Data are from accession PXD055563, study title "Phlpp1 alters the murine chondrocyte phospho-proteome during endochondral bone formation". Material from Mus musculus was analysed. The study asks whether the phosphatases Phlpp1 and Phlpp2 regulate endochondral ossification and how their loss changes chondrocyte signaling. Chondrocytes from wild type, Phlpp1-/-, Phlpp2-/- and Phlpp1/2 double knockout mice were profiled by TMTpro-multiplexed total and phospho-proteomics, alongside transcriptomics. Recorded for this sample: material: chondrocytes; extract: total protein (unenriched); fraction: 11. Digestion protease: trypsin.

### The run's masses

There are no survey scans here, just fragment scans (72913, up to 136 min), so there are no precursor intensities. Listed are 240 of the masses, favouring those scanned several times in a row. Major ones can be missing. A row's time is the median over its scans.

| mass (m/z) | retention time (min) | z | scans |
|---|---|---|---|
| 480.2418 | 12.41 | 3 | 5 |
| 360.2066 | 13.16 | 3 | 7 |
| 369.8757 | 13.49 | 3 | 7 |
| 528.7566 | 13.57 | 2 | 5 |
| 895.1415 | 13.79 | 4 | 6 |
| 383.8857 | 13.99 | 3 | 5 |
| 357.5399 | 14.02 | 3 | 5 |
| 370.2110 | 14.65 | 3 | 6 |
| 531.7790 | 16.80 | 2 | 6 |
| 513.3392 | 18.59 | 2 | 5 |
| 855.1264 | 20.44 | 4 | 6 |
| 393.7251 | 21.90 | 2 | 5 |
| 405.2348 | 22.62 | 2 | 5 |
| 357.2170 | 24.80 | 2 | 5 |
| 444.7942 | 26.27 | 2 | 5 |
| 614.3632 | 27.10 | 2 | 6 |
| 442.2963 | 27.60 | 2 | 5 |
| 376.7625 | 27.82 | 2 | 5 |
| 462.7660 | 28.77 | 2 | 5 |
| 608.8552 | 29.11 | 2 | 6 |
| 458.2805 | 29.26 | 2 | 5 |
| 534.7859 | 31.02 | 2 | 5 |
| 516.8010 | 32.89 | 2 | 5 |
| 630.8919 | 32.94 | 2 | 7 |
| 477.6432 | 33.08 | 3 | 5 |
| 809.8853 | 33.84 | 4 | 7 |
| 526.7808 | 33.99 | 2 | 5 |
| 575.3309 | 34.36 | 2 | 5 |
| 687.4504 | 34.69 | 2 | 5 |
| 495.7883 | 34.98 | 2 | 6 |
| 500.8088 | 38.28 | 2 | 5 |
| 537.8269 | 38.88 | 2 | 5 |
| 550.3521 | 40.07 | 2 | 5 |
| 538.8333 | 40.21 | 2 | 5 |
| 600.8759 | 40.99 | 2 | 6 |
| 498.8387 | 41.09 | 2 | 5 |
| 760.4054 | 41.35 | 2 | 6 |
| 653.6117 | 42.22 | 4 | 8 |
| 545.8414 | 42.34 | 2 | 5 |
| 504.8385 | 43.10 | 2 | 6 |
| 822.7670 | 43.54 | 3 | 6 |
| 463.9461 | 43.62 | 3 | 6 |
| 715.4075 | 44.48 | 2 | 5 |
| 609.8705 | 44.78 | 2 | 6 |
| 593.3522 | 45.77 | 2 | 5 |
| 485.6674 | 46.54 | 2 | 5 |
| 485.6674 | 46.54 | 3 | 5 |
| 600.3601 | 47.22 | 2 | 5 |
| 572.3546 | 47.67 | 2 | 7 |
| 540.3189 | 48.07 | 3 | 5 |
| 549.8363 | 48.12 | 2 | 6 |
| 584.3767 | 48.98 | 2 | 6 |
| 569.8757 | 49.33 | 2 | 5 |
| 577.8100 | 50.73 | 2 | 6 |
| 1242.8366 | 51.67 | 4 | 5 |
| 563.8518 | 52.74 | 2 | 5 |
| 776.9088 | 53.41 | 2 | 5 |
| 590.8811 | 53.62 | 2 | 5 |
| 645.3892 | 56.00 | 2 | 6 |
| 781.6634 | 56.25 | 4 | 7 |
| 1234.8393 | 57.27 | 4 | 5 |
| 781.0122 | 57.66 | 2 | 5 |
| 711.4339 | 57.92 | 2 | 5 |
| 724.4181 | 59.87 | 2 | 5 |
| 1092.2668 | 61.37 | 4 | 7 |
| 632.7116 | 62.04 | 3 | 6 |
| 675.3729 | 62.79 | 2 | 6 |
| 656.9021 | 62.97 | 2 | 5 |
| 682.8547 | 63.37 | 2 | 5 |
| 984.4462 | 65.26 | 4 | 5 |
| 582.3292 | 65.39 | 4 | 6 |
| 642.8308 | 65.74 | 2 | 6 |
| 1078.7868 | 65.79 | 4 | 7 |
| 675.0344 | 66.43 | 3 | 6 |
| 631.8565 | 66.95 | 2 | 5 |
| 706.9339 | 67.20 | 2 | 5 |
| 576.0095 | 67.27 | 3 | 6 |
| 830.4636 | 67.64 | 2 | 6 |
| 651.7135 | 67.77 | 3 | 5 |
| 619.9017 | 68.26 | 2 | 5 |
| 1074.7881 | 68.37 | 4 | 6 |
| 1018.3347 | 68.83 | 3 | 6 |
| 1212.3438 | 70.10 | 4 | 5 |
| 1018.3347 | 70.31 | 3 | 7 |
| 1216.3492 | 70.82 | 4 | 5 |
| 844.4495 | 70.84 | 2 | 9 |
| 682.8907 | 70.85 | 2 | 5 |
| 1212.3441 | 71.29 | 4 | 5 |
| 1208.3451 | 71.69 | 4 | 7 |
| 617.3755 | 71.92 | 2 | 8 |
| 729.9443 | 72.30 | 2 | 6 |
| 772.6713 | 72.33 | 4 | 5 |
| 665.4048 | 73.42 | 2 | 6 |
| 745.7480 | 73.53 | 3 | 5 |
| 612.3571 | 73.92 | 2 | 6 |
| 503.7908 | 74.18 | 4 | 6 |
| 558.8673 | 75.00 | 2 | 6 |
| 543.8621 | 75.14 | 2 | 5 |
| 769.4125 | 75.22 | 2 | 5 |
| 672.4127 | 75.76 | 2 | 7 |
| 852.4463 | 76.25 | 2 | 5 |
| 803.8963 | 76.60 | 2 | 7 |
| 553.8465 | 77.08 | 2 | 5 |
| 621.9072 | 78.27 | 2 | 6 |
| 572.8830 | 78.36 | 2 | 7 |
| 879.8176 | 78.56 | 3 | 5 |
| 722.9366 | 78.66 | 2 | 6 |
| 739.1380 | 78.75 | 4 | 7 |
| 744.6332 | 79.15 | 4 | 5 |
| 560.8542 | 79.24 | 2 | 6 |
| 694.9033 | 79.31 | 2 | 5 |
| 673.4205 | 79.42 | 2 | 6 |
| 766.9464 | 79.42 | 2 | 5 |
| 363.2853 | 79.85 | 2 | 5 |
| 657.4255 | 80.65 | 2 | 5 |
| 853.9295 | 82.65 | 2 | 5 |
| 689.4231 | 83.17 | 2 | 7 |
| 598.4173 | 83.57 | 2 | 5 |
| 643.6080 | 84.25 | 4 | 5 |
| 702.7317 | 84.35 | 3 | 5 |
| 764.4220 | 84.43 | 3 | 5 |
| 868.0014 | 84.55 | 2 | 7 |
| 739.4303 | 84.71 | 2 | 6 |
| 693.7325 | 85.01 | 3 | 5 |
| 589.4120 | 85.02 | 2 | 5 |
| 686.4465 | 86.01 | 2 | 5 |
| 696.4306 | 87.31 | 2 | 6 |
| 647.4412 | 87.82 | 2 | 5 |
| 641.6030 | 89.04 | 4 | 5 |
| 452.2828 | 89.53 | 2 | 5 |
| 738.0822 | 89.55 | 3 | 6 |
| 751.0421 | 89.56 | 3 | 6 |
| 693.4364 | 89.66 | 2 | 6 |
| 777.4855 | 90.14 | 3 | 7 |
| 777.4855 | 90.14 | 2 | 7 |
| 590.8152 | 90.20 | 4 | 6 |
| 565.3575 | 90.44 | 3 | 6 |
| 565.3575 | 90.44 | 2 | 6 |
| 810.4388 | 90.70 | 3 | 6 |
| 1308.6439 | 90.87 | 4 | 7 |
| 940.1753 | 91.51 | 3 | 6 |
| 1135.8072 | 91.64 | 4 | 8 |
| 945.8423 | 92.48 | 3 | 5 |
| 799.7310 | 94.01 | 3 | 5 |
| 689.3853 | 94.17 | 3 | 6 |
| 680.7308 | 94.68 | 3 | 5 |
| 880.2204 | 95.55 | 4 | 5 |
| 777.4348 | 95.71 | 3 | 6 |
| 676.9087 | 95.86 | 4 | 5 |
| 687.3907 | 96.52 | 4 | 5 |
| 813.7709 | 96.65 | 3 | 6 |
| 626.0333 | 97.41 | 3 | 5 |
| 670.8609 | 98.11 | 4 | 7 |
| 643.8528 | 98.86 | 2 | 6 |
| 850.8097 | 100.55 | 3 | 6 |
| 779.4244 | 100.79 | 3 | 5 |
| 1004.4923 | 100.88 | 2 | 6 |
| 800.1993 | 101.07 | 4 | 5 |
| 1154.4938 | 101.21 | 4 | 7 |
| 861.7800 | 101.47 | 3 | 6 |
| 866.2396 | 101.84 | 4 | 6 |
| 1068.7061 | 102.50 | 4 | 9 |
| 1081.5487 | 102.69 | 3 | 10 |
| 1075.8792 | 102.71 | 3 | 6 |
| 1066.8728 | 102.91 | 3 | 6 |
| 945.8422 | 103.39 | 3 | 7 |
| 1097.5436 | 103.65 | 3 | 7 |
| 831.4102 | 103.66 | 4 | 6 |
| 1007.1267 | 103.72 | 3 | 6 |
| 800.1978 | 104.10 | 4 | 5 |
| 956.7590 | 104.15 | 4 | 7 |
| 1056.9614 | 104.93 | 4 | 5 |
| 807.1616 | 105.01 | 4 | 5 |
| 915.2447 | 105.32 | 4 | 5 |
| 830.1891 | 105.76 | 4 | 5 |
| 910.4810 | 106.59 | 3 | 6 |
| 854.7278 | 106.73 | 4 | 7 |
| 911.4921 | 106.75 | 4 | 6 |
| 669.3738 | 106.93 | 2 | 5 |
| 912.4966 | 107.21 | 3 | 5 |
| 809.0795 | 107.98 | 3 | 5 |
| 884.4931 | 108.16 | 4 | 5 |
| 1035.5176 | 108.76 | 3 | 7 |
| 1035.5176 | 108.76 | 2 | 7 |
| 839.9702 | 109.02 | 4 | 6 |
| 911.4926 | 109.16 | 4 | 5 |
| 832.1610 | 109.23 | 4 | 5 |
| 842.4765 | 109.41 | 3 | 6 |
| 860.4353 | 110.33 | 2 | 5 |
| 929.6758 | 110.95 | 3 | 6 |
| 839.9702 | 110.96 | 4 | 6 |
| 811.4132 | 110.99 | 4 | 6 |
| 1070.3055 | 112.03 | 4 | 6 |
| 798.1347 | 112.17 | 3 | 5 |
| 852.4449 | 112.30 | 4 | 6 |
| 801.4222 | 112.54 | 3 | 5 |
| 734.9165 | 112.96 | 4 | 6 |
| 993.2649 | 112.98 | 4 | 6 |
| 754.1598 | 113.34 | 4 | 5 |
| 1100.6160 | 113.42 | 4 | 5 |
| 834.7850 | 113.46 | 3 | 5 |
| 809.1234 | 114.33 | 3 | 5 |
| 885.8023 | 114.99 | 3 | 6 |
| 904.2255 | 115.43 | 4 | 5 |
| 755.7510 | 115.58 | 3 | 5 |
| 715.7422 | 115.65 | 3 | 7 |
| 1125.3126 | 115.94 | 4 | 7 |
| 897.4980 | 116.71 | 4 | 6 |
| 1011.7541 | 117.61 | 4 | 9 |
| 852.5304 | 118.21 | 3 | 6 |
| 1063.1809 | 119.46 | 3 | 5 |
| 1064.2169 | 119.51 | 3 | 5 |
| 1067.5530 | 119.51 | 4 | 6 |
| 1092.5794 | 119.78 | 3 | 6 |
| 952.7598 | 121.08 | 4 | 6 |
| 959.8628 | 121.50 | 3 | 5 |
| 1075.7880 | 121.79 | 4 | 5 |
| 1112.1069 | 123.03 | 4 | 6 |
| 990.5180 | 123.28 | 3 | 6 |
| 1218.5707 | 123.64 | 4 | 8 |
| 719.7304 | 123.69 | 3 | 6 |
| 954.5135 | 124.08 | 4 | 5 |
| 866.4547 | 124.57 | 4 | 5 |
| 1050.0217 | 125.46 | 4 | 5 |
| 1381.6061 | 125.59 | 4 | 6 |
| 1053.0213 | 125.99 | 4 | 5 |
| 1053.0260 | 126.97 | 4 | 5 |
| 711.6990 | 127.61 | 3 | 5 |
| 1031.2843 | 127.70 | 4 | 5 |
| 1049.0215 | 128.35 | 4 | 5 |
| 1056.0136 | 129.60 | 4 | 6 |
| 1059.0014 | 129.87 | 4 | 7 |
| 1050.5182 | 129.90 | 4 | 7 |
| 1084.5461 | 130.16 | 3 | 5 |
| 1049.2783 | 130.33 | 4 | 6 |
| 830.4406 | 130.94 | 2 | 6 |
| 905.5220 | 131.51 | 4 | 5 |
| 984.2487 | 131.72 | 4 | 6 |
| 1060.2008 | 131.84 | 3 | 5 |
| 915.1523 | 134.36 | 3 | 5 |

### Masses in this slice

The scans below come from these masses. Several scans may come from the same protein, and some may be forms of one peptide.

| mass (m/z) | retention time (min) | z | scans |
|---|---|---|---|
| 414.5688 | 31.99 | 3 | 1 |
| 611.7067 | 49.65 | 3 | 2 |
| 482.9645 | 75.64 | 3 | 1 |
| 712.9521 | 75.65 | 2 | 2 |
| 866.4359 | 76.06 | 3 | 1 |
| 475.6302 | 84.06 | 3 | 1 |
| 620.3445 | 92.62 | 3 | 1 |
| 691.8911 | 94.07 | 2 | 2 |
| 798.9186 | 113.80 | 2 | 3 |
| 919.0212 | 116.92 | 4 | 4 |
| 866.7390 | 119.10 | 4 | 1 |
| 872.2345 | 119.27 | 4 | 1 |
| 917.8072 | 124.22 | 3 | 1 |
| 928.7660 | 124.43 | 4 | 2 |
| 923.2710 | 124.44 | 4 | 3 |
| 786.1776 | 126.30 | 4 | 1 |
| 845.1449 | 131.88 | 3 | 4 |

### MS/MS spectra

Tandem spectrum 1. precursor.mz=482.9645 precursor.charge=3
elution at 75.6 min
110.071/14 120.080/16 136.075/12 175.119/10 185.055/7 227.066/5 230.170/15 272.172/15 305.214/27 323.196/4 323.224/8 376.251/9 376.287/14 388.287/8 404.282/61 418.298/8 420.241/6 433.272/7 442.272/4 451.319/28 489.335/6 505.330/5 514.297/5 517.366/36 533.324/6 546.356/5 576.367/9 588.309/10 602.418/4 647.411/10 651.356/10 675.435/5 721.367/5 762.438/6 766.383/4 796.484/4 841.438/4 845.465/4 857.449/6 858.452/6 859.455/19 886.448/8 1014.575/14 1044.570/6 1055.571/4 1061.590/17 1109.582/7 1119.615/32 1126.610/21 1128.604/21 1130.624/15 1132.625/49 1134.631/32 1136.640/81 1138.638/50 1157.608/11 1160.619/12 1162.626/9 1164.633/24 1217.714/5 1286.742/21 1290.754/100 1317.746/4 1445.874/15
Ions assigned:
- 451.319: y1
- 305.214: intact tag
- 376.251: b1
- 489.335: b2
- 602.418: b3
- 845.465: y5
Candidates, best first:
1) [+304.2071]-ALIAEATK[+304.2071] with a sodium ion in place of a proton (+21.982 Da); the site is not settled (very weak, 25%)
Protein: Fatty acid synthase (Fasn, P19096), if the peptide is right

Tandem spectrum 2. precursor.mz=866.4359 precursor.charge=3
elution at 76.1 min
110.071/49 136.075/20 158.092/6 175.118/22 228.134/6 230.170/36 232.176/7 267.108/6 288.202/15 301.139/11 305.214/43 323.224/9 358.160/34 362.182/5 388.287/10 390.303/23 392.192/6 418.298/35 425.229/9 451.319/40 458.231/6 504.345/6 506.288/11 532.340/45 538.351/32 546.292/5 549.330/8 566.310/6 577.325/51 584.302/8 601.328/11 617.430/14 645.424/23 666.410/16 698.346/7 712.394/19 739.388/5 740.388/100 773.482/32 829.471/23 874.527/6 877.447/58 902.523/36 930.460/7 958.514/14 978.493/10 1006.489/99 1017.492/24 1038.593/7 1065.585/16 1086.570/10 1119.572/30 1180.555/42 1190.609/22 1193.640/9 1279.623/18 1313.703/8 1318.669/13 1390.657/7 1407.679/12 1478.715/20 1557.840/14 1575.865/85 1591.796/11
Ions assigned:
- 740.388: b4
- 1006.489: b6
- 877.447: b5
- 577.325: b3
- 110.071: imm H
- 305.214: intact tag
- 1180.555: y10
- 1119.572: b7
- 1017.492: y9
- 1190.609: b8
- 175.118: y1
- 1478.715: y13
- 136.075: imm Y
- 712.394: a4
- 1279.623: y11
- 288.202: y2
- 1318.669: b9
- 1407.679: y12
- 601.328: y5
- 506.288: b2
- 1591.796: y14
- 978.493: a6
- 584.302: y5-NH3
- 549.330: a3
- 930.460: y8
- 698.346: y6-NH3
- 1390.657: y12-NH3
- 267.108: HE internal
- 228.134: QV internal
- 158.092: y1-NH3
Candidates, best first:
1) [+304.2071]-SNAYHELAQVYSTNNPSELR (very strong, 99%)
Protein: COP9 signalosome complex subunit 3 (Cops3, O88543)

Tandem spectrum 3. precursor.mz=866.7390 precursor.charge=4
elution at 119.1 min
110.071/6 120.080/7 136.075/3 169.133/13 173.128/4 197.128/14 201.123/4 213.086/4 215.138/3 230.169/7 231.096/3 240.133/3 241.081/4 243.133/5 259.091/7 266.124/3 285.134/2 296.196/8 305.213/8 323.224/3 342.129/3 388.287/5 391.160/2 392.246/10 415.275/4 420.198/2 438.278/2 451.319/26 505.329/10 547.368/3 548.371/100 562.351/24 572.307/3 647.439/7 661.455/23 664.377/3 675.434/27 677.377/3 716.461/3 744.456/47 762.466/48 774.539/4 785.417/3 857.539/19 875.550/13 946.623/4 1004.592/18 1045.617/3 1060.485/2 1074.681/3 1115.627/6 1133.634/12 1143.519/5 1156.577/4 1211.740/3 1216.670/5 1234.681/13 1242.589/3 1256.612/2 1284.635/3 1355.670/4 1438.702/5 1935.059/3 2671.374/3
Ions assigned:
- 548.371: y2
- 762.466: b5
- 744.456: b5-H2O
- 675.434: b4
- 451.319: y1
- 562.351: b3
- 661.455: y3
- 857.539: b6-H2O
- 1004.592: b7
- 197.128: PV internal
- 1234.681: b9
- 875.550: b6
- 169.133: PV-CO internal
- 1133.634: b8
- 505.329: b2
- 392.246: b1
- 296.196: PVV internal
- 305.213: intact tag
- 259.091: EE internal
- 647.439: a4
- 120.080: imm F
- 1115.627: y17²⁺
- 110.071: imm H
- 243.133: LE internal
- 1216.670: b9-H2O
- 774.539: y4
- 946.623: y6
- 241.081: EE-H2O internal
- 213.086: ET-H2O internal
- 173.128: LS-CO internal
- 201.123: LS internal
- 266.124: HQ internal
- 1211.740: y8
- 572.307: PVVFE internal
- 215.138: TI internal
- 1935.059: y14
- 1074.681: y7
- 231.096: ET internal
- 391.160: FEN internal
- 285.134: FH internal
Candidates, best first:
1) [+304.2071]-SLGLSLEETPVVFENVSFHQATILPK[+304.2071] (very strong, 99%)
Protein: Fatty acid synthase (Fasn, P19096)

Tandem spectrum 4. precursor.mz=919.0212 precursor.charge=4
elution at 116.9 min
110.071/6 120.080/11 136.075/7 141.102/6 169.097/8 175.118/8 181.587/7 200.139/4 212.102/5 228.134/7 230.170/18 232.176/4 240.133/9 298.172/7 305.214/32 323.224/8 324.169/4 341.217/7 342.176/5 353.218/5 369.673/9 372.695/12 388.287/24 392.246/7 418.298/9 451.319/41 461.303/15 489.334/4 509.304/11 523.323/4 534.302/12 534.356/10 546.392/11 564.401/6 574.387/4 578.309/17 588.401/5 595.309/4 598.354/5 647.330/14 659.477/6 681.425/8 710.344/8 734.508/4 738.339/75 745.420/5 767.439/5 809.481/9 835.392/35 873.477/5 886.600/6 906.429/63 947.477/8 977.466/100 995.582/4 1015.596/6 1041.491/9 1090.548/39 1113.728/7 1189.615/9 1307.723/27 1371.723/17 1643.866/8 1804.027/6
Ions assigned:
- 977.466: b7
- 738.339: b4
- 906.429: b6
- 451.319: y1
- 1090.548: b8
- 835.392: b5
- 305.214: intact tag
- 1307.723: y9-CH4SO
- 1371.723: y9
- 578.309: b3
- 546.392: LK[+304.2071] internal
- 120.080: imm F
- 509.304: PAALVG internal
- 534.356: y2-CH4SO
- 240.133: PAA internal
- 1189.615: b9
- 809.481: y4-CH4SO
- 710.344: a4
- 1643.866: b14
- 169.097: PA internal
- 681.425: y3-CH4SO
- 228.134: IN internal
- 392.246: b1
- 341.217: INL internal
- 1804.027: y10
- 1015.596: y12²⁺
- 141.102: PA-CO internal
- 659.477: LLK[+304.2071] internal
- 745.420: y3
- 598.354: y2
- 873.477: y4
- 212.102: PN internal
- 342.176: GGIN internal
- 353.218: PAAL internal
- 200.139: IN-CO internal
- 995.582: y6-CH4SO
Candidates, best first:
1) [+304.2071]-SGEC[+57.0215]PAALVGGINLLLK[+304.2071]PNTSVQFM[+15.9949]K[+304.2071] (very strong, 99%)
Protein: Fatty acid synthase (Fasn, P19096)

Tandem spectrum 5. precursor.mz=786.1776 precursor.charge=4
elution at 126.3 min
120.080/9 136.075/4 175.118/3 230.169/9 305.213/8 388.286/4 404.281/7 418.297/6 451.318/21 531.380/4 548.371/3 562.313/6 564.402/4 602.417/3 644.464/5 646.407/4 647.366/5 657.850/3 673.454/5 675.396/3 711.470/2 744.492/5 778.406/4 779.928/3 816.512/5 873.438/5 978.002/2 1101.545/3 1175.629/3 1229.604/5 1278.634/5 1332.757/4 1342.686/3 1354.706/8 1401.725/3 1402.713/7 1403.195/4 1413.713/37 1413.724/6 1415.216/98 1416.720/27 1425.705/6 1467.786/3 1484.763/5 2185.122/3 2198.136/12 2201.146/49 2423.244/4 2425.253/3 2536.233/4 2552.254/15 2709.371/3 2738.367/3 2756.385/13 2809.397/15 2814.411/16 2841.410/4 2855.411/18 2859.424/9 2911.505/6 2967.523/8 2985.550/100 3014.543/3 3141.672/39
Ions assigned:
- 3141.672: precursor
- 305.213: intact tag
- 418.297: b1
- 673.454: b4
- 744.492: b5
- 873.438: y8
- 531.380: b2
- 602.417: b3
- 175.118: y1
Candidates, best first:
1) [+304.2071]-LLAAAC[+57.0215]QLQLN[+0.9840]GNLQLELGEALAQER (weak, 45%)
Protein: Fatty acid synthase (Fasn, P19096), if the peptide is right

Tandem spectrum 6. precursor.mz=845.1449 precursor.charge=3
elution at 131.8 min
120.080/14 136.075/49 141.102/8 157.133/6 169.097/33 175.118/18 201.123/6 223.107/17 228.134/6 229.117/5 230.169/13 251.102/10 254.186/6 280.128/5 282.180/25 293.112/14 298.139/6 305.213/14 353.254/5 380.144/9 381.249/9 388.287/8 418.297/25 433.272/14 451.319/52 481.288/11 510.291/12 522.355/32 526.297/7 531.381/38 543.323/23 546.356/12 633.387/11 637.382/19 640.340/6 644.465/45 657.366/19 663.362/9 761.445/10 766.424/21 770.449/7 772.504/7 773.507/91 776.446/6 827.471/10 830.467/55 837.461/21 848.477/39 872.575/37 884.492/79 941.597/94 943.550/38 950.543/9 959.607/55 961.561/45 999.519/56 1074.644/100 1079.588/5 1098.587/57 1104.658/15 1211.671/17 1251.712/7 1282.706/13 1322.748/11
Ions assigned:
- 941.597: b6-H2O
- 773.507: b4
- 884.492: y9
- 1098.587: y11
- 999.519: y10
- 959.607: b6
- 136.075: imm Y
- 644.465: b3
- 531.381: b2
- 872.575: b5
- 169.097: PA internal
- 418.297: b1
- 543.323: y5
- 657.366: y6
- 175.118: y1
- 1211.671: y12
- 223.107: SY-CO internal
- 1104.658: b7-H2O
- 305.213: intact tag
- 293.112: YE internal
- 1282.706: y13
- 1322.748: b9
- 827.471: y8
- 251.102: SY internal
- 380.144: SYE internal
- 141.102: PA-CO internal
- 526.297: y5-NH3
- 1251.712: b8
- 770.449: y7
- 640.340: y6-NH3
- 201.123: SL internal
- 228.134: IN internal
- 229.117: EV internal
Candidates, best first:
1) [+304.2071]-LLLEVSYEAIVDGGINPASLR (very strong, 99%)
Protein: Fatty acid synthase (Fasn, P19096)

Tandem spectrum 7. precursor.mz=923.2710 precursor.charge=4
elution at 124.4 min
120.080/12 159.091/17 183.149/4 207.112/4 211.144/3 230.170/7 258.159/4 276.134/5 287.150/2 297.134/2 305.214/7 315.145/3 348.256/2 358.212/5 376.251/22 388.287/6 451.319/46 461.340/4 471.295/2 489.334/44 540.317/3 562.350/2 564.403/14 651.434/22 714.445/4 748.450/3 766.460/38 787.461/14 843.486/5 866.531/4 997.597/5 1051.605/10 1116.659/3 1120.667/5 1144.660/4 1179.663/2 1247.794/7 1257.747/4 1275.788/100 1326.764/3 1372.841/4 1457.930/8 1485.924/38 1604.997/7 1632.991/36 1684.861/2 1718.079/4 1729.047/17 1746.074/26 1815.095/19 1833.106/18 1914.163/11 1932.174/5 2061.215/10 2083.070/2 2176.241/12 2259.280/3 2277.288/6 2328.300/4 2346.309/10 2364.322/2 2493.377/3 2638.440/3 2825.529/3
Ions assigned:
- 1275.788: b6
- 451.319: y1
- 489.334: b2
- 766.460: y4
- 1485.924: b8
- 1632.991: b9
- 1746.074: b10
- 376.251: b1
- 651.434: y3
- 1815.095: b11-H2O
- 1833.106: b11
- 1729.047: b10-NH3
- 159.091: imm W
- 564.403: y2
- 787.461: PQEK[+304.2071] internal
- 2176.241: b14
- 120.080: imm F
- 1914.163: b12-H2O
- 2346.309: b16-H2O
- 2061.215: b13
- 1051.605: y6
- 1457.930: a8
- 1247.794: a6
- 1604.997: a9
- 305.214: intact tag
- 2277.288: b15
- 276.134: FQ internal
- 843.486: b5
- 1932.174: b12
- 997.597: PQEK[+304.2071]PI internal
- 358.212: PIF internal
- 1372.841: b7
- 461.340: a2
- 1718.079: a10
- 714.445: b4
- 183.149: IP-CO internal
- 2825.529: b19
- 748.450: y4-H2O
- 2259.280: b15-H2O
- 211.144: IP internal
- 2493.377: b17-H2O
- 315.145: QW internal
- 348.256: a1
- 471.295: PIFL internal
- 562.350: EK[+304.2071] internal
- 2364.322: b16
- 287.150: QW-CO internal
- 1179.663: y7
Candidates, best first:
1) [+304.2071]-AIPQEK[+304.2071]PIFLSVEDTSFQWVDSLK[+304.2071] (very strong, 99%)
Protein: Fatty acid synthase (Fasn, P19096)

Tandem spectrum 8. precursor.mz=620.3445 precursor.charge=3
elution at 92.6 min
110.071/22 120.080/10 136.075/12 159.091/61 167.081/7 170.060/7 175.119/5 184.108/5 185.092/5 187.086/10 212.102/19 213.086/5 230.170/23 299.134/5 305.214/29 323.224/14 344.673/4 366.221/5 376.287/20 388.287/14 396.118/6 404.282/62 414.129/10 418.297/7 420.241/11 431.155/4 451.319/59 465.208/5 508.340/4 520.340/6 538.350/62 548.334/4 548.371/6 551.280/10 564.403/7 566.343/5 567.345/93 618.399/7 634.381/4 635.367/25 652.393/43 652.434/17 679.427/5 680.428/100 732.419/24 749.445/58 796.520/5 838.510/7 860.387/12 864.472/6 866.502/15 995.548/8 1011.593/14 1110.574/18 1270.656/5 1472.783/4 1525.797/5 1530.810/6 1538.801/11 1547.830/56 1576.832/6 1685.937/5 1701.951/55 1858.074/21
Ions assigned:
- 680.428: b3
- 567.345: b2
- 538.350: y2
- 404.282: b1
- 159.091: imm W
- 451.319: y1
- 749.445: y4
- 652.393: y3
- 305.214: intact tag
- 635.367: y3-NH3
- 732.419: y4-NH3
- 376.287: a1
- 212.102: PN internal
- 1110.574: b6
- 652.434: a3
- 866.502: b4
- 136.075: imm Y
- 995.548: b5
- 838.510: a4
- 520.340: y2-H2O
- 864.472: y5
- 185.092: DP-CO internal
- 366.221: y4-H2O²⁺
- 184.108: PN-CO internal
- 299.134: PNS internal
- 213.086: DP internal
- 634.381: y3-H2O
- 431.155: WED internal
Candidates, best first:
1) [+304.2071]-VYLWEDPNSK[+304.2071] (very strong, 99%)
Protein: Fatty acid synthase (Fasn, P19096)

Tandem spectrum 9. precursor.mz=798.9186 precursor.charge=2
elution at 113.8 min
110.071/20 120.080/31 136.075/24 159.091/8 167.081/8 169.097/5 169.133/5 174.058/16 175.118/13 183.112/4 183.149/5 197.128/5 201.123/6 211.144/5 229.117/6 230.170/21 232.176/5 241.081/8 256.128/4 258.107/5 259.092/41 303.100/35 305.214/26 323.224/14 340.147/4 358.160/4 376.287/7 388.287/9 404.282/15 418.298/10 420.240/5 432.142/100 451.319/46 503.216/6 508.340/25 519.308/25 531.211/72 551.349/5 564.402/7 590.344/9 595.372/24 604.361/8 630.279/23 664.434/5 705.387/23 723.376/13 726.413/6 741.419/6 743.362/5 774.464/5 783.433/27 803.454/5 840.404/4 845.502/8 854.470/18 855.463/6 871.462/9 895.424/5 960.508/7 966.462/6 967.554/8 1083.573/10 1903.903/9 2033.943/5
Ions assigned:
- 432.142: b3
- 531.211: b4
- 451.319: y1
- 259.092: EE internal
- 303.100: b2
- 783.433: y5
- 305.214: intact tag
- 508.340: y2
- 595.372: y3
- 630.279: b5
- 854.470: y6
- 174.058: b1
- 967.554: y7
- 241.081: EE-H2O internal
- 503.216: a4
- 201.123: EV-CO internal
- 229.117: EV internal
- 726.413: y4
- 743.362: b6
- 340.147: EEV-H2O internal
- 358.160: EEV internal
Candidates, best first:
1) [+42.0106]-MEEVVIAGMSGK[+304.2071] (very strong, 99%)
Protein: Fatty acid synthase (Fasn, P19096)

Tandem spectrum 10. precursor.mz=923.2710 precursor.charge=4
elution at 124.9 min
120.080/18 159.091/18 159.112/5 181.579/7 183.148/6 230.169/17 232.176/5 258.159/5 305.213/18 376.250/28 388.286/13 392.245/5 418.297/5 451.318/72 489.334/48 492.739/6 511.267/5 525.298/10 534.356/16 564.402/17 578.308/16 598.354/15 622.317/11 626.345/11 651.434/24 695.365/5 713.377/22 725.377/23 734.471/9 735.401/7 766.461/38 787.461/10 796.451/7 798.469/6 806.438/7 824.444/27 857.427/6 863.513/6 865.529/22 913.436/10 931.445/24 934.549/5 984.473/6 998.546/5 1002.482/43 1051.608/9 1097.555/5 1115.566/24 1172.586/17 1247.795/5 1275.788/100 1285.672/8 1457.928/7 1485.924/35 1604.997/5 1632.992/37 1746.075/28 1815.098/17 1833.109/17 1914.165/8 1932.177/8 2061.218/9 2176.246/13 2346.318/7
The same precursor as scan 7 and at about the same time. The peaks in common include scan 7's b12, b13, b14, y1, y2, y3, y4 and y6.
Ions assigned:
- 1275.788: b6
- 451.318: y1
- 489.334: b2
- 766.461: y4
- 1632.992: b9
- 1485.924: b8
- 1746.075: b10
- 376.250: b1
- 651.434: y3
- 865.529: y5
- 159.091: imm W
- 120.080: imm F
- 305.213: intact tag
- 1833.109: b11
- 564.402: y2
- 1815.098: b11-H2O
- 2176.246: b14
- 787.461: PQEK[+304.2071] internal
- 2061.218: b13
- 1051.608: y6
- 1932.177: b12
- 1914.165: b12-H2O
- 1457.928: a8
- 2346.318: b16-H2O
- 1604.997: a9
- 1247.795: a6
Candidates, best first:
1) [+304.2071]-AIPQEK[+304.2071]PIFLSVEDTSFQWVDSLK[+304.2071] (very strong, 99%)
Protein: Fatty acid synthase (Fasn, P19096)

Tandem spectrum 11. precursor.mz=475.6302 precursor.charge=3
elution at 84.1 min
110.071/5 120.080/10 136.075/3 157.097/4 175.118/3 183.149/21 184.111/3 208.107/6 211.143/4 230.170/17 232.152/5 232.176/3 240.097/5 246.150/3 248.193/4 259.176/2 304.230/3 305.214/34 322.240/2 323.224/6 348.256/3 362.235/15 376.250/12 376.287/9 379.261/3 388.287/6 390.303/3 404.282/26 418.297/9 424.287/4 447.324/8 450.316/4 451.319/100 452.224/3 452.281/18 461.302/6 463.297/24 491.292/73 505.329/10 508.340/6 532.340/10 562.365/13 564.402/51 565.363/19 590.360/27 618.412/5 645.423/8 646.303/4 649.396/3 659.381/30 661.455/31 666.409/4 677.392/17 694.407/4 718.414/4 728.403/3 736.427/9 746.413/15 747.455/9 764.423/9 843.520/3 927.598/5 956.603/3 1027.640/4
Ions assigned:
- 451.319: y1
- 491.292: b1
- 564.402: y2
- 305.214: intact tag
- 661.455: y3
- 659.381: b3-H2O
- 590.360: b2
- 463.297: a1
- 183.149: PL-CO internal
- 677.392: b3
- 746.413: b4-H2O
- 562.365: a2
- 764.423: b4
- 736.427: a4
- 211.143: PL internal
- 649.396: a3
Candidates, best first:
1) [+304.2071]-WVSSPLK[+304.2071] (very strong, 99%)
Protein: Fatty acid synthase (Fasn, P19096) (or a close relative)

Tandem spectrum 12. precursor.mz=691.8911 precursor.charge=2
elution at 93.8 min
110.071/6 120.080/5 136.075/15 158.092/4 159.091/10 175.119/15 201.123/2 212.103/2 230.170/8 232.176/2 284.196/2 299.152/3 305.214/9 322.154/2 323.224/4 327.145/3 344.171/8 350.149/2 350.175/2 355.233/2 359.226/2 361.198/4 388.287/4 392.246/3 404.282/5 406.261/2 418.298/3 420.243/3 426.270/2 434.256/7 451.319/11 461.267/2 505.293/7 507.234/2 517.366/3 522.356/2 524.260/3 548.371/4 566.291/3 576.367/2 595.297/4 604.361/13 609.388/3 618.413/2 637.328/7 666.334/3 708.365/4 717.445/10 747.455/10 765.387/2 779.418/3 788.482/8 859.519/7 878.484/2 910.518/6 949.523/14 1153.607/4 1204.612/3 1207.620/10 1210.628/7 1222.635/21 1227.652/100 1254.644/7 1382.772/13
Ions assigned:
- 136.075: imm Y
- 175.119: y1
- 949.523: y8
- 1382.772: precursor
- 604.361: b3
- 159.091: imm W
- 717.445: b4
- 305.214: intact tag
- 344.171: y2-NH3
- 788.482: b5
- 859.519: b6
- 505.293: b2
- 434.256: b1
- 361.198: y2
- 158.092: y1-NH3
- 595.297: y4
- 666.334: y5
- 779.418: y6
- 524.260: y3
- 507.234: y3-NH3
- 355.233: AVLA internal
- 406.261: a1
- 284.196: AVL internal
- 878.484: y7
- 576.367: a3
Candidates, best first:
1) [+304.2071]-EAVLAAYWR (very strong, 99%)
Protein: Fatty acid synthase (Fasn, P19096)

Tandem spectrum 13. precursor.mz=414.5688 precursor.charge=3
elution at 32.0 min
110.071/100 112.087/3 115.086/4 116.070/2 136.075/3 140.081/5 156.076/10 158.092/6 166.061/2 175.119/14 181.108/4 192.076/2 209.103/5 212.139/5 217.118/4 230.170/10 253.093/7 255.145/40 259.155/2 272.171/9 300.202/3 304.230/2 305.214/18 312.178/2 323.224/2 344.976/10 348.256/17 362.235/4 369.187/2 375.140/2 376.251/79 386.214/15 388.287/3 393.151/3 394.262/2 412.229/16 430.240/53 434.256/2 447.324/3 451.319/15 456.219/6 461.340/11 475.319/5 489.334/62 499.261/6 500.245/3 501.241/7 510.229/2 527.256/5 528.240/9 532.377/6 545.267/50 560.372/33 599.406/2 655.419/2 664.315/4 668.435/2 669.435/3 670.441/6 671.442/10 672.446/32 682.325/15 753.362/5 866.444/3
Ions assigned:
- 110.071: imm H
- 376.251: b1
- 489.334: b2
- 430.240: y4
- 545.267: y5
- 255.145: y2-NH3
- 560.372: b3
- 305.214: intact tag
- 348.256: a1
- 412.229: y4-H2O
- 682.325: y6
- 175.119: y1
- 461.340: a2
- 272.171: y2
- 528.240: y5-NH3
- 253.093: HN[+0.9840] internal
- 158.092: y1-NH3
- 532.377: a3
- 753.362: y7
- 209.103: AH internal
- 527.256: y5-H2O
- 664.315: y6-H2O
- 181.108: AH-CO internal
- 112.087: imm R-NH3
- 866.444: y8
Candidates, best first:
1) [+304.2071]-ALAHN[+0.9840]GTPR (very strong, 99%)
Protein: Ras-related GTP-binding protein C (Rragc, Q99K70)

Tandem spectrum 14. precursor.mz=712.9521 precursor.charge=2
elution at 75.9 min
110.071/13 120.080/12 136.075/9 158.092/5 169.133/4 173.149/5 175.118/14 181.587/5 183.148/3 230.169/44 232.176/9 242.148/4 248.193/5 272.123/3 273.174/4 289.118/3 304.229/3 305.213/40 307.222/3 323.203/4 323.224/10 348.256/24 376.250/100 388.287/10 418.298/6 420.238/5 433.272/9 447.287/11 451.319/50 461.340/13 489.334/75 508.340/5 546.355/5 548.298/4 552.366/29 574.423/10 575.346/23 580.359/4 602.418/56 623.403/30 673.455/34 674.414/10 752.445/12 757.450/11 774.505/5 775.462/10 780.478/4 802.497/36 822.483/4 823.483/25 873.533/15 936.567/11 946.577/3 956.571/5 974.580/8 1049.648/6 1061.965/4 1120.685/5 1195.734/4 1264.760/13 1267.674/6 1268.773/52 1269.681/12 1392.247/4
Ions assigned:
- 376.250: b1
- 489.334: b2
- 602.418: b3
- 451.319: y1
- 305.213: intact tag
- 802.497: b5
- 673.455: b4
- 623.403: y3
- 552.366: y2
- 823.483: y5
- 348.256: a1
- 873.533: b6
- 461.340: a2
- 752.445: y4
- 936.567: y6
- 574.423: a3
- 974.580: b7
- 1049.648: y7
- 956.571: b7-H2O
- 774.505: a5
- 272.123: AEA internal
Candidates, best first:
1) [+304.2071]-ALIAEATK[+304.2071] (very strong, 99%)
Protein: Fatty acid synthase (Fasn, P19096)

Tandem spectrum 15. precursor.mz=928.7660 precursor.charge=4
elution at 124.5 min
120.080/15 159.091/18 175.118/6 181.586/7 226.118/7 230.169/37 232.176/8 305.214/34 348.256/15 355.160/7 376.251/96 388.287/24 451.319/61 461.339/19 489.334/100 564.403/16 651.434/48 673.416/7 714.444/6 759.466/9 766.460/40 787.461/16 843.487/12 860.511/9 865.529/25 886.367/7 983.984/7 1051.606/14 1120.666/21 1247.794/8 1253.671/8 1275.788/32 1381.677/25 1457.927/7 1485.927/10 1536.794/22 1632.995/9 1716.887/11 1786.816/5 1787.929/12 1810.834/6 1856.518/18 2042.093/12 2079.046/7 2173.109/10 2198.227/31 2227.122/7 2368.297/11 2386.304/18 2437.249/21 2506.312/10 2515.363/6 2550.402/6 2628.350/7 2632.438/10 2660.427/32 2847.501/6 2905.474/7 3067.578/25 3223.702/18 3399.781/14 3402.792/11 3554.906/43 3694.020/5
Relative to scan 7, this peptide measures about 21.98 Da heavier. Recurring here: scan 7's b6, b8, b9, y1, y2, y3, y4 and y6. Shifted by that mass: scan 7's b14 to 2198.227, b16 to 2386.304, b19 to 2847.501.
Ions assigned:
- 489.334: b2
- 376.251: b1
- 451.319: y1
- 651.434: y3
- 766.460: y4
- 305.214: intact tag
- 1275.788: b6
- 2198.227: b14
- 865.529: y5
- 2437.249: y18
- 461.339: a2
- 1856.518: precursor²⁺
- 2386.304: b16
- 3223.702: y22
- 159.091: imm W
- 787.461: PQEK[+304.2071] internal
- 564.403: y2
- 348.256: a1
- 120.080: imm F
- 1051.606: y6
- 843.487: b5
- 2368.297: b16-H2O
- 1485.927: b8
- 1632.995: b9
- 1247.794: a6
- 983.984: y14²⁺
- 355.160: PQE internal
- 226.118: PQ internal
- 1457.927: a8
- 2227.122: y16
- 2515.363: b17-H2O
- 714.444: b4
- 2847.501: b19
Candidates, best first:
1) [+304.2071]-AIPQEK[+304.2071]PIFLSVEDTSFQWVDSLK[+304.2071] + a sodium ion in place of a proton (+21.982 Da) (site open) (strong, 90%)
Protein: Fatty acid synthase (Fasn, P19096)

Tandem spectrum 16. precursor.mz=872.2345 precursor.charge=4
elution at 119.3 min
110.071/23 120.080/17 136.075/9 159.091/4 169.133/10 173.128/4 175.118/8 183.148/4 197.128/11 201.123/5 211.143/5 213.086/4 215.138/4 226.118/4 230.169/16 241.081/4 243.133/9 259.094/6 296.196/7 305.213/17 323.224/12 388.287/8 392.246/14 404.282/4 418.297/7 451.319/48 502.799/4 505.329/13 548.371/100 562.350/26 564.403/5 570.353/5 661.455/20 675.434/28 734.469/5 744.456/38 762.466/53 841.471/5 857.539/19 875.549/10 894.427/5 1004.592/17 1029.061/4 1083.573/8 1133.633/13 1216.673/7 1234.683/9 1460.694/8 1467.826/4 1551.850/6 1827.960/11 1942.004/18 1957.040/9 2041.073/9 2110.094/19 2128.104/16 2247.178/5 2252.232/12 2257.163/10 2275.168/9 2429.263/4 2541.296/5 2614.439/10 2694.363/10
Relative to scan 3, the neutral mass is about 21.98 Da heavier. The peaks in common include that scan's b5, b6, b7, b8, b9, y1, y2 and y3. Moved by the same mass: that scan's y14 to 1957.040.
Ions assigned:
- 548.371: y2
- 762.466: b5
- 451.319: y1
- 744.456: b5-H2O
- 675.434: b4
- 562.350: b3
- 110.071: imm H
- 661.455: y3
- 857.539: b6-H2O
- 2110.094: b17-H2O
- 1942.004: b15
- 120.080: imm F
- 305.213: intact tag
- 1004.592: b7
- 2128.104: b17
- 392.246: b1
- 1133.633: b8
- 505.329: b2
- 2252.232: y17
- 1827.960: b14
- 197.128: PV internal
- 2694.363: b22-H2O
- 2257.163: b18-H2O
- 875.549: b6
- 169.133: PV-CO internal
- 2041.073: b16
- 243.133: LE internal
- 1957.040: y14
- 2275.168: b18
- 1234.683: b9
- 296.196: PVV internal
- 1216.673: b9-H2O
- 201.123: LS internal
- 2247.178: a18
- 211.143: LP internal
- 734.469: a5
- 215.138: TI internal
- 183.148: LP-CO internal
- 173.128: LS-CO internal
Candidates, best first:
1) [+304.2071]-SLGLSLEETPVVFENVSFHQATILPK[+304.2071] with a sodium ion in place of a proton (+21.982 Da); the site is not settled (strong, 90%)
Protein: Fatty acid synthase (Fasn, P19096)

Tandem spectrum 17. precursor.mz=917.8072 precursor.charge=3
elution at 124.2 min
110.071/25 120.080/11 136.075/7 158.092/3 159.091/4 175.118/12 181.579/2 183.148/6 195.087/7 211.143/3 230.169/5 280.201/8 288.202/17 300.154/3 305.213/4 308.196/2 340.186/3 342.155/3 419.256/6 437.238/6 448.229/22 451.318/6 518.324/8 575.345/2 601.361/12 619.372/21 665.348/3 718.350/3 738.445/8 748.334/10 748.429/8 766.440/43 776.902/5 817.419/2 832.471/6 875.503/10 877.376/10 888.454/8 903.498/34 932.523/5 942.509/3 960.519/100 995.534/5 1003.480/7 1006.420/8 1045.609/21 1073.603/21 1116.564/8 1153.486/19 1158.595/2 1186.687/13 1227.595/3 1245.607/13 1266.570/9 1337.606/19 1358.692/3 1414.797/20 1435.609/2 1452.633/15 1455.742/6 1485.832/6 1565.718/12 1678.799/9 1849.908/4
Ions assigned:
- 960.519: b6
- 766.440: b4
- 903.498: b5
- 110.071: imm H
- 448.229: y3
- 1045.609: a7
- 619.372: b3
- 1073.603: b7
- 1414.797: b10
- 1337.606: y11
- 1153.486: y9
- 1452.633: y12
- 1186.687: b8
- 175.118: y1
- 1565.718: y13
- 601.361: b3-H2O
- 120.080: imm F
- 875.503: a5
- 877.376: y7
- 748.334: y6
- 1678.799: y14
- 1266.570: y10
- 748.429: b4-H2O
- 1006.420: y8
- 518.324: b2
- 738.445: a4
- 195.087: HG internal
- 419.256: b1
- 1485.832: b11
- 932.523: a6
- 305.213: intact tag
- 159.091: imm W
- 158.092: y1-NH3
- 300.154: LDA internal
- 342.155: FHG internal
- 942.509: b6-H2O
- 1435.609: y12-NH3
Candidates, best first:
1) [+304.2071]-NVTFHGILLDALFEEANDSWR (very strong, 99%)
Protein: Fatty acid synthase (Fasn, P19096)

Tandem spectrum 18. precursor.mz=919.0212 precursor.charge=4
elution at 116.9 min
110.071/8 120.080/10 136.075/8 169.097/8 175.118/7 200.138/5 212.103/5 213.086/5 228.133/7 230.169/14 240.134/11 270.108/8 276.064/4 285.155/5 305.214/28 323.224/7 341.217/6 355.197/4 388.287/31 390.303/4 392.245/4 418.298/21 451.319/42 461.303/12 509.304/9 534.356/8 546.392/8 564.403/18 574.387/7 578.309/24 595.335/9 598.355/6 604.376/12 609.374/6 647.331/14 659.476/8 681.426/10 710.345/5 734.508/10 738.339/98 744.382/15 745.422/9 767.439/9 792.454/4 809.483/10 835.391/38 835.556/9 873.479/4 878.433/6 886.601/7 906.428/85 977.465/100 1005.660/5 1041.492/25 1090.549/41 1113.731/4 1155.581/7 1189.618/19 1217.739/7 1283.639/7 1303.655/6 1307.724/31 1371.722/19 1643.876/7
Same precursor as scan 4 and at about the same time. Recurring here: that scan's b8, b9, b14, y1, y2, y3, y4 and y9.
Ions assigned:
- 977.465: b7
- 738.339: b4
- 906.428: b6
- 451.319: y1
- 1090.549: b8
- 835.391: b5
- 1307.724: y9-CH4SO
- 305.214: intact tag
- 578.309: b3
- 1189.618: b9
- 1371.722: y9
- 240.134: PAA internal
- 809.483: y4-CH4SO
- 120.080: imm F
- 681.426: y3-CH4SO
- 509.304: PAALVG internal
- 745.422: y3
- 546.392: LK[+304.2071] internal
- 169.097: PA internal
- 659.476: LLK[+304.2071] internal
- 534.356: y2-CH4SO
- 1643.876: b14
- 228.133: IN internal
- 878.433: a6
- 1303.655: b11
- 598.355: y2
- 341.217: INL internal
- 200.138: IN-CO internal
- 710.345: a4
- 212.103: PN internal
- 285.155: GIN internal
- 873.479: y4
- 392.245: b1
Candidates, best first:
1) [+304.2071]-SGEC[+57.0215]PAALVGGINLLLK[+304.2071]PNTSVQFM[+15.9949]K[+304.2071] (very strong, 99%)
Protein: Fatty acid synthase (Fasn, P19096)

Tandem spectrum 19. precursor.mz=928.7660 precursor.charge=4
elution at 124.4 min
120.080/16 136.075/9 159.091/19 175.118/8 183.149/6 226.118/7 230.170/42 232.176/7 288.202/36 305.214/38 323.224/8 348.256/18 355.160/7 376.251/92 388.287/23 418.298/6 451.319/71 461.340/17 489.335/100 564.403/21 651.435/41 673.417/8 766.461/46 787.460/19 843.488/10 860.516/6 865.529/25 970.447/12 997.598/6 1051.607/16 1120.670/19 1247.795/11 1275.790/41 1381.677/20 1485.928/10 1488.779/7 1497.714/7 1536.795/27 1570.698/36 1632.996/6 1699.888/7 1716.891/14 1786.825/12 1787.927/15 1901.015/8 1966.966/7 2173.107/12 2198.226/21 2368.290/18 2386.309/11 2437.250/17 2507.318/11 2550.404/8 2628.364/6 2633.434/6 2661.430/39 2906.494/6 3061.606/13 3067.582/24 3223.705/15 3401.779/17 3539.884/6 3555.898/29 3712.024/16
Same precursor as scan 15 and at about the same time. Recurring here: that scan's y1, y2, y3, y4, y5, y6, y18 and y22.
Ions assigned:
- 489.335: b2
- 376.251: b1
- 451.319: y1
- 766.461: y4
- 1275.790: b6
- 651.435: y3
- 2661.430: b18
- 305.214: intact tag
- 865.529: y5
- 2198.226: b14
- 564.403: y2
- 787.460: PQEK[+304.2071] internal
- 159.091: imm W
- 2368.290: b16-H2O
- 348.256: a1
- 461.340: a2
- 2437.250: y18
- 1051.607: y6
- 3712.024: precursor
- 120.080: imm F
- 3223.705: y22
- 3061.606: b21
- 2386.309: b16
- 1247.795: a6
- 843.488: b5
- 1485.928: b8
- 355.160: PQE internal
- 1966.966: y14
- 226.118: PQ internal
- 2633.434: a18
- 1632.996: b9
- 997.598: PQEK[+304.2071]PI internal
Candidates, best first:
1) [+304.2071]-AIPQEK[+304.2071]PIFLSVEDTSFQWVDSLK[+304.2071] with a sodium ion in place of a proton (+21.982 Da); the site is not settled (strong, 90%)
Protein: Fatty acid synthase (Fasn, P19096)

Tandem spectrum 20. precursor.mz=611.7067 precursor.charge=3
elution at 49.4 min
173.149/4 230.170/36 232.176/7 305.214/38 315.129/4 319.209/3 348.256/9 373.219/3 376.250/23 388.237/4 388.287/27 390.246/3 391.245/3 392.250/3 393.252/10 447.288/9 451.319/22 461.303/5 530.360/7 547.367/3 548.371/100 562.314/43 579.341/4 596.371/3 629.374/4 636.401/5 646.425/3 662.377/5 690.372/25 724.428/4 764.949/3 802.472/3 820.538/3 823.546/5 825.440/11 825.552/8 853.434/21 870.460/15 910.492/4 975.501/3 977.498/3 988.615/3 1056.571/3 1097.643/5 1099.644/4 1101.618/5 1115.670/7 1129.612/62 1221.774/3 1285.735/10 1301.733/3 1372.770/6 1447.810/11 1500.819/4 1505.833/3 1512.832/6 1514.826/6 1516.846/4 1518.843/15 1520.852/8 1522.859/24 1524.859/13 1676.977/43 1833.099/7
Ions assigned:
- 548.371: y2
- 562.314: b3
- 305.214: intact tag
- 690.372: b4
- 376.250: b1
- 451.319: y1
- 853.434: b5
- 825.440: a5
- 1285.735: b6
- 348.256: a1
- 447.288: b2
- 1833.099: precursor
- 530.360: y2-H2O
- 662.377: a4
- 636.401: y5²⁺
- 724.428: QYK[+304.2071] internal
- 315.129: ADQ internal
Candidates, best first:
1) [+304.2071]-AADQYK[+304.2071]PK[+304.2071] (very strong, 99%)
Protein: Fatty acid synthase (Fasn, P19096)

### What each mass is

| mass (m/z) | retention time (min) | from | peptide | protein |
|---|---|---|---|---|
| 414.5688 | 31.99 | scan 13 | [+304.2071]-ALAHN[+0.9840]GTPR | Rragc |
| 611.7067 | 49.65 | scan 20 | [+304.2071]-AADQYK[+304.2071]PK[+304.2071] | Fasn |
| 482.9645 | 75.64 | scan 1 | [+304.2071]-ALIAEATK[+304.2071], carrying a sodium ion in place of a proton (+21.982 Da) at an undetermined site (only a guess) | Fasn, if the peptide is right |
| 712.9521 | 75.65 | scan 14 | [+304.2071]-ALIAEATK[+304.2071] | Fasn |
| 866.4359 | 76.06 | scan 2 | [+304.2071]-SNAYHELAQVYSTNNPSELR | Cops3 |
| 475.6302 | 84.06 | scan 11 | [+304.2071]-WVSSPLK[+304.2071] | Fasn (or a close relative) |
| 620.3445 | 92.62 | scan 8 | [+304.2071]-VYLWEDPNSK[+304.2071] | Fasn |
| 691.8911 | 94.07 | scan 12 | [+304.2071]-EAVLAAYWR | Fasn |
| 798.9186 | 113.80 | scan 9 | [+42.0106]-MEEVVIAGMSGK[+304.2071] | Fasn |
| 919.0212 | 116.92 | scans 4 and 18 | [+304.2071]-SGEC[+57.0215]PAALVGGINLLLK[+304.2071]PNTSVQFM[+15.9949]K[+304.2071] | Fasn |
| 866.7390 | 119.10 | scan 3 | [+304.2071]-SLGLSLEETPVVFENVSFHQATILPK[+304.2071] | Fasn |
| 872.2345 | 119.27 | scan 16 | [+304.2071]-SLGLSLEETPVVFENVSFHQATILPK[+304.2071] and a sodium ion in place of a proton (+21.982 Da), position not fixed by the fragments | Fasn |
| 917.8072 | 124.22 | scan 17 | [+304.2071]-NVTFHGILLDALFEEANDSWR | Fasn |
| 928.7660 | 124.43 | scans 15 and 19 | [+304.2071]-AIPQEK[+304.2071]PIFLSVEDTSFQWVDSLK[+304.2071] + a sodium ion in place of a proton (+21.982 Da) (site open) | Fasn |
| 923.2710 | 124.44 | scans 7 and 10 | [+304.2071]-AIPQEK[+304.2071]PIFLSVEDTSFQWVDSLK[+304.2071] | Fasn |
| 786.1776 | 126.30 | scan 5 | [+304.2071]-LLAAAC[+57.0215]QLQLN[+0.9840]GNLQLELGEALAQER (only a guess) | Fasn, if the peptide is right |
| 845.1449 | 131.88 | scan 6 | [+304.2071]-LLLEVSYEAIVDGGINPASLR | Fasn |

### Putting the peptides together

- Scans 3, 4, 6, 7, 8, 9, 10, 11, 12, 14, 15, 16, 17, 18, 19 and 20: 11 peptides of Fatty acid synthase (Fasn, P19096). These scans cover residues 1-12, 81-101, 177-202, 598-606, 902-927, 958-967, 1400-1423, 1539-1545, 1781-1801, 1947-1954 and 2422-2429 of its 2504 residues. 1 of the peptides could also come from a close relative. Scans 1 and 5 may belong here too.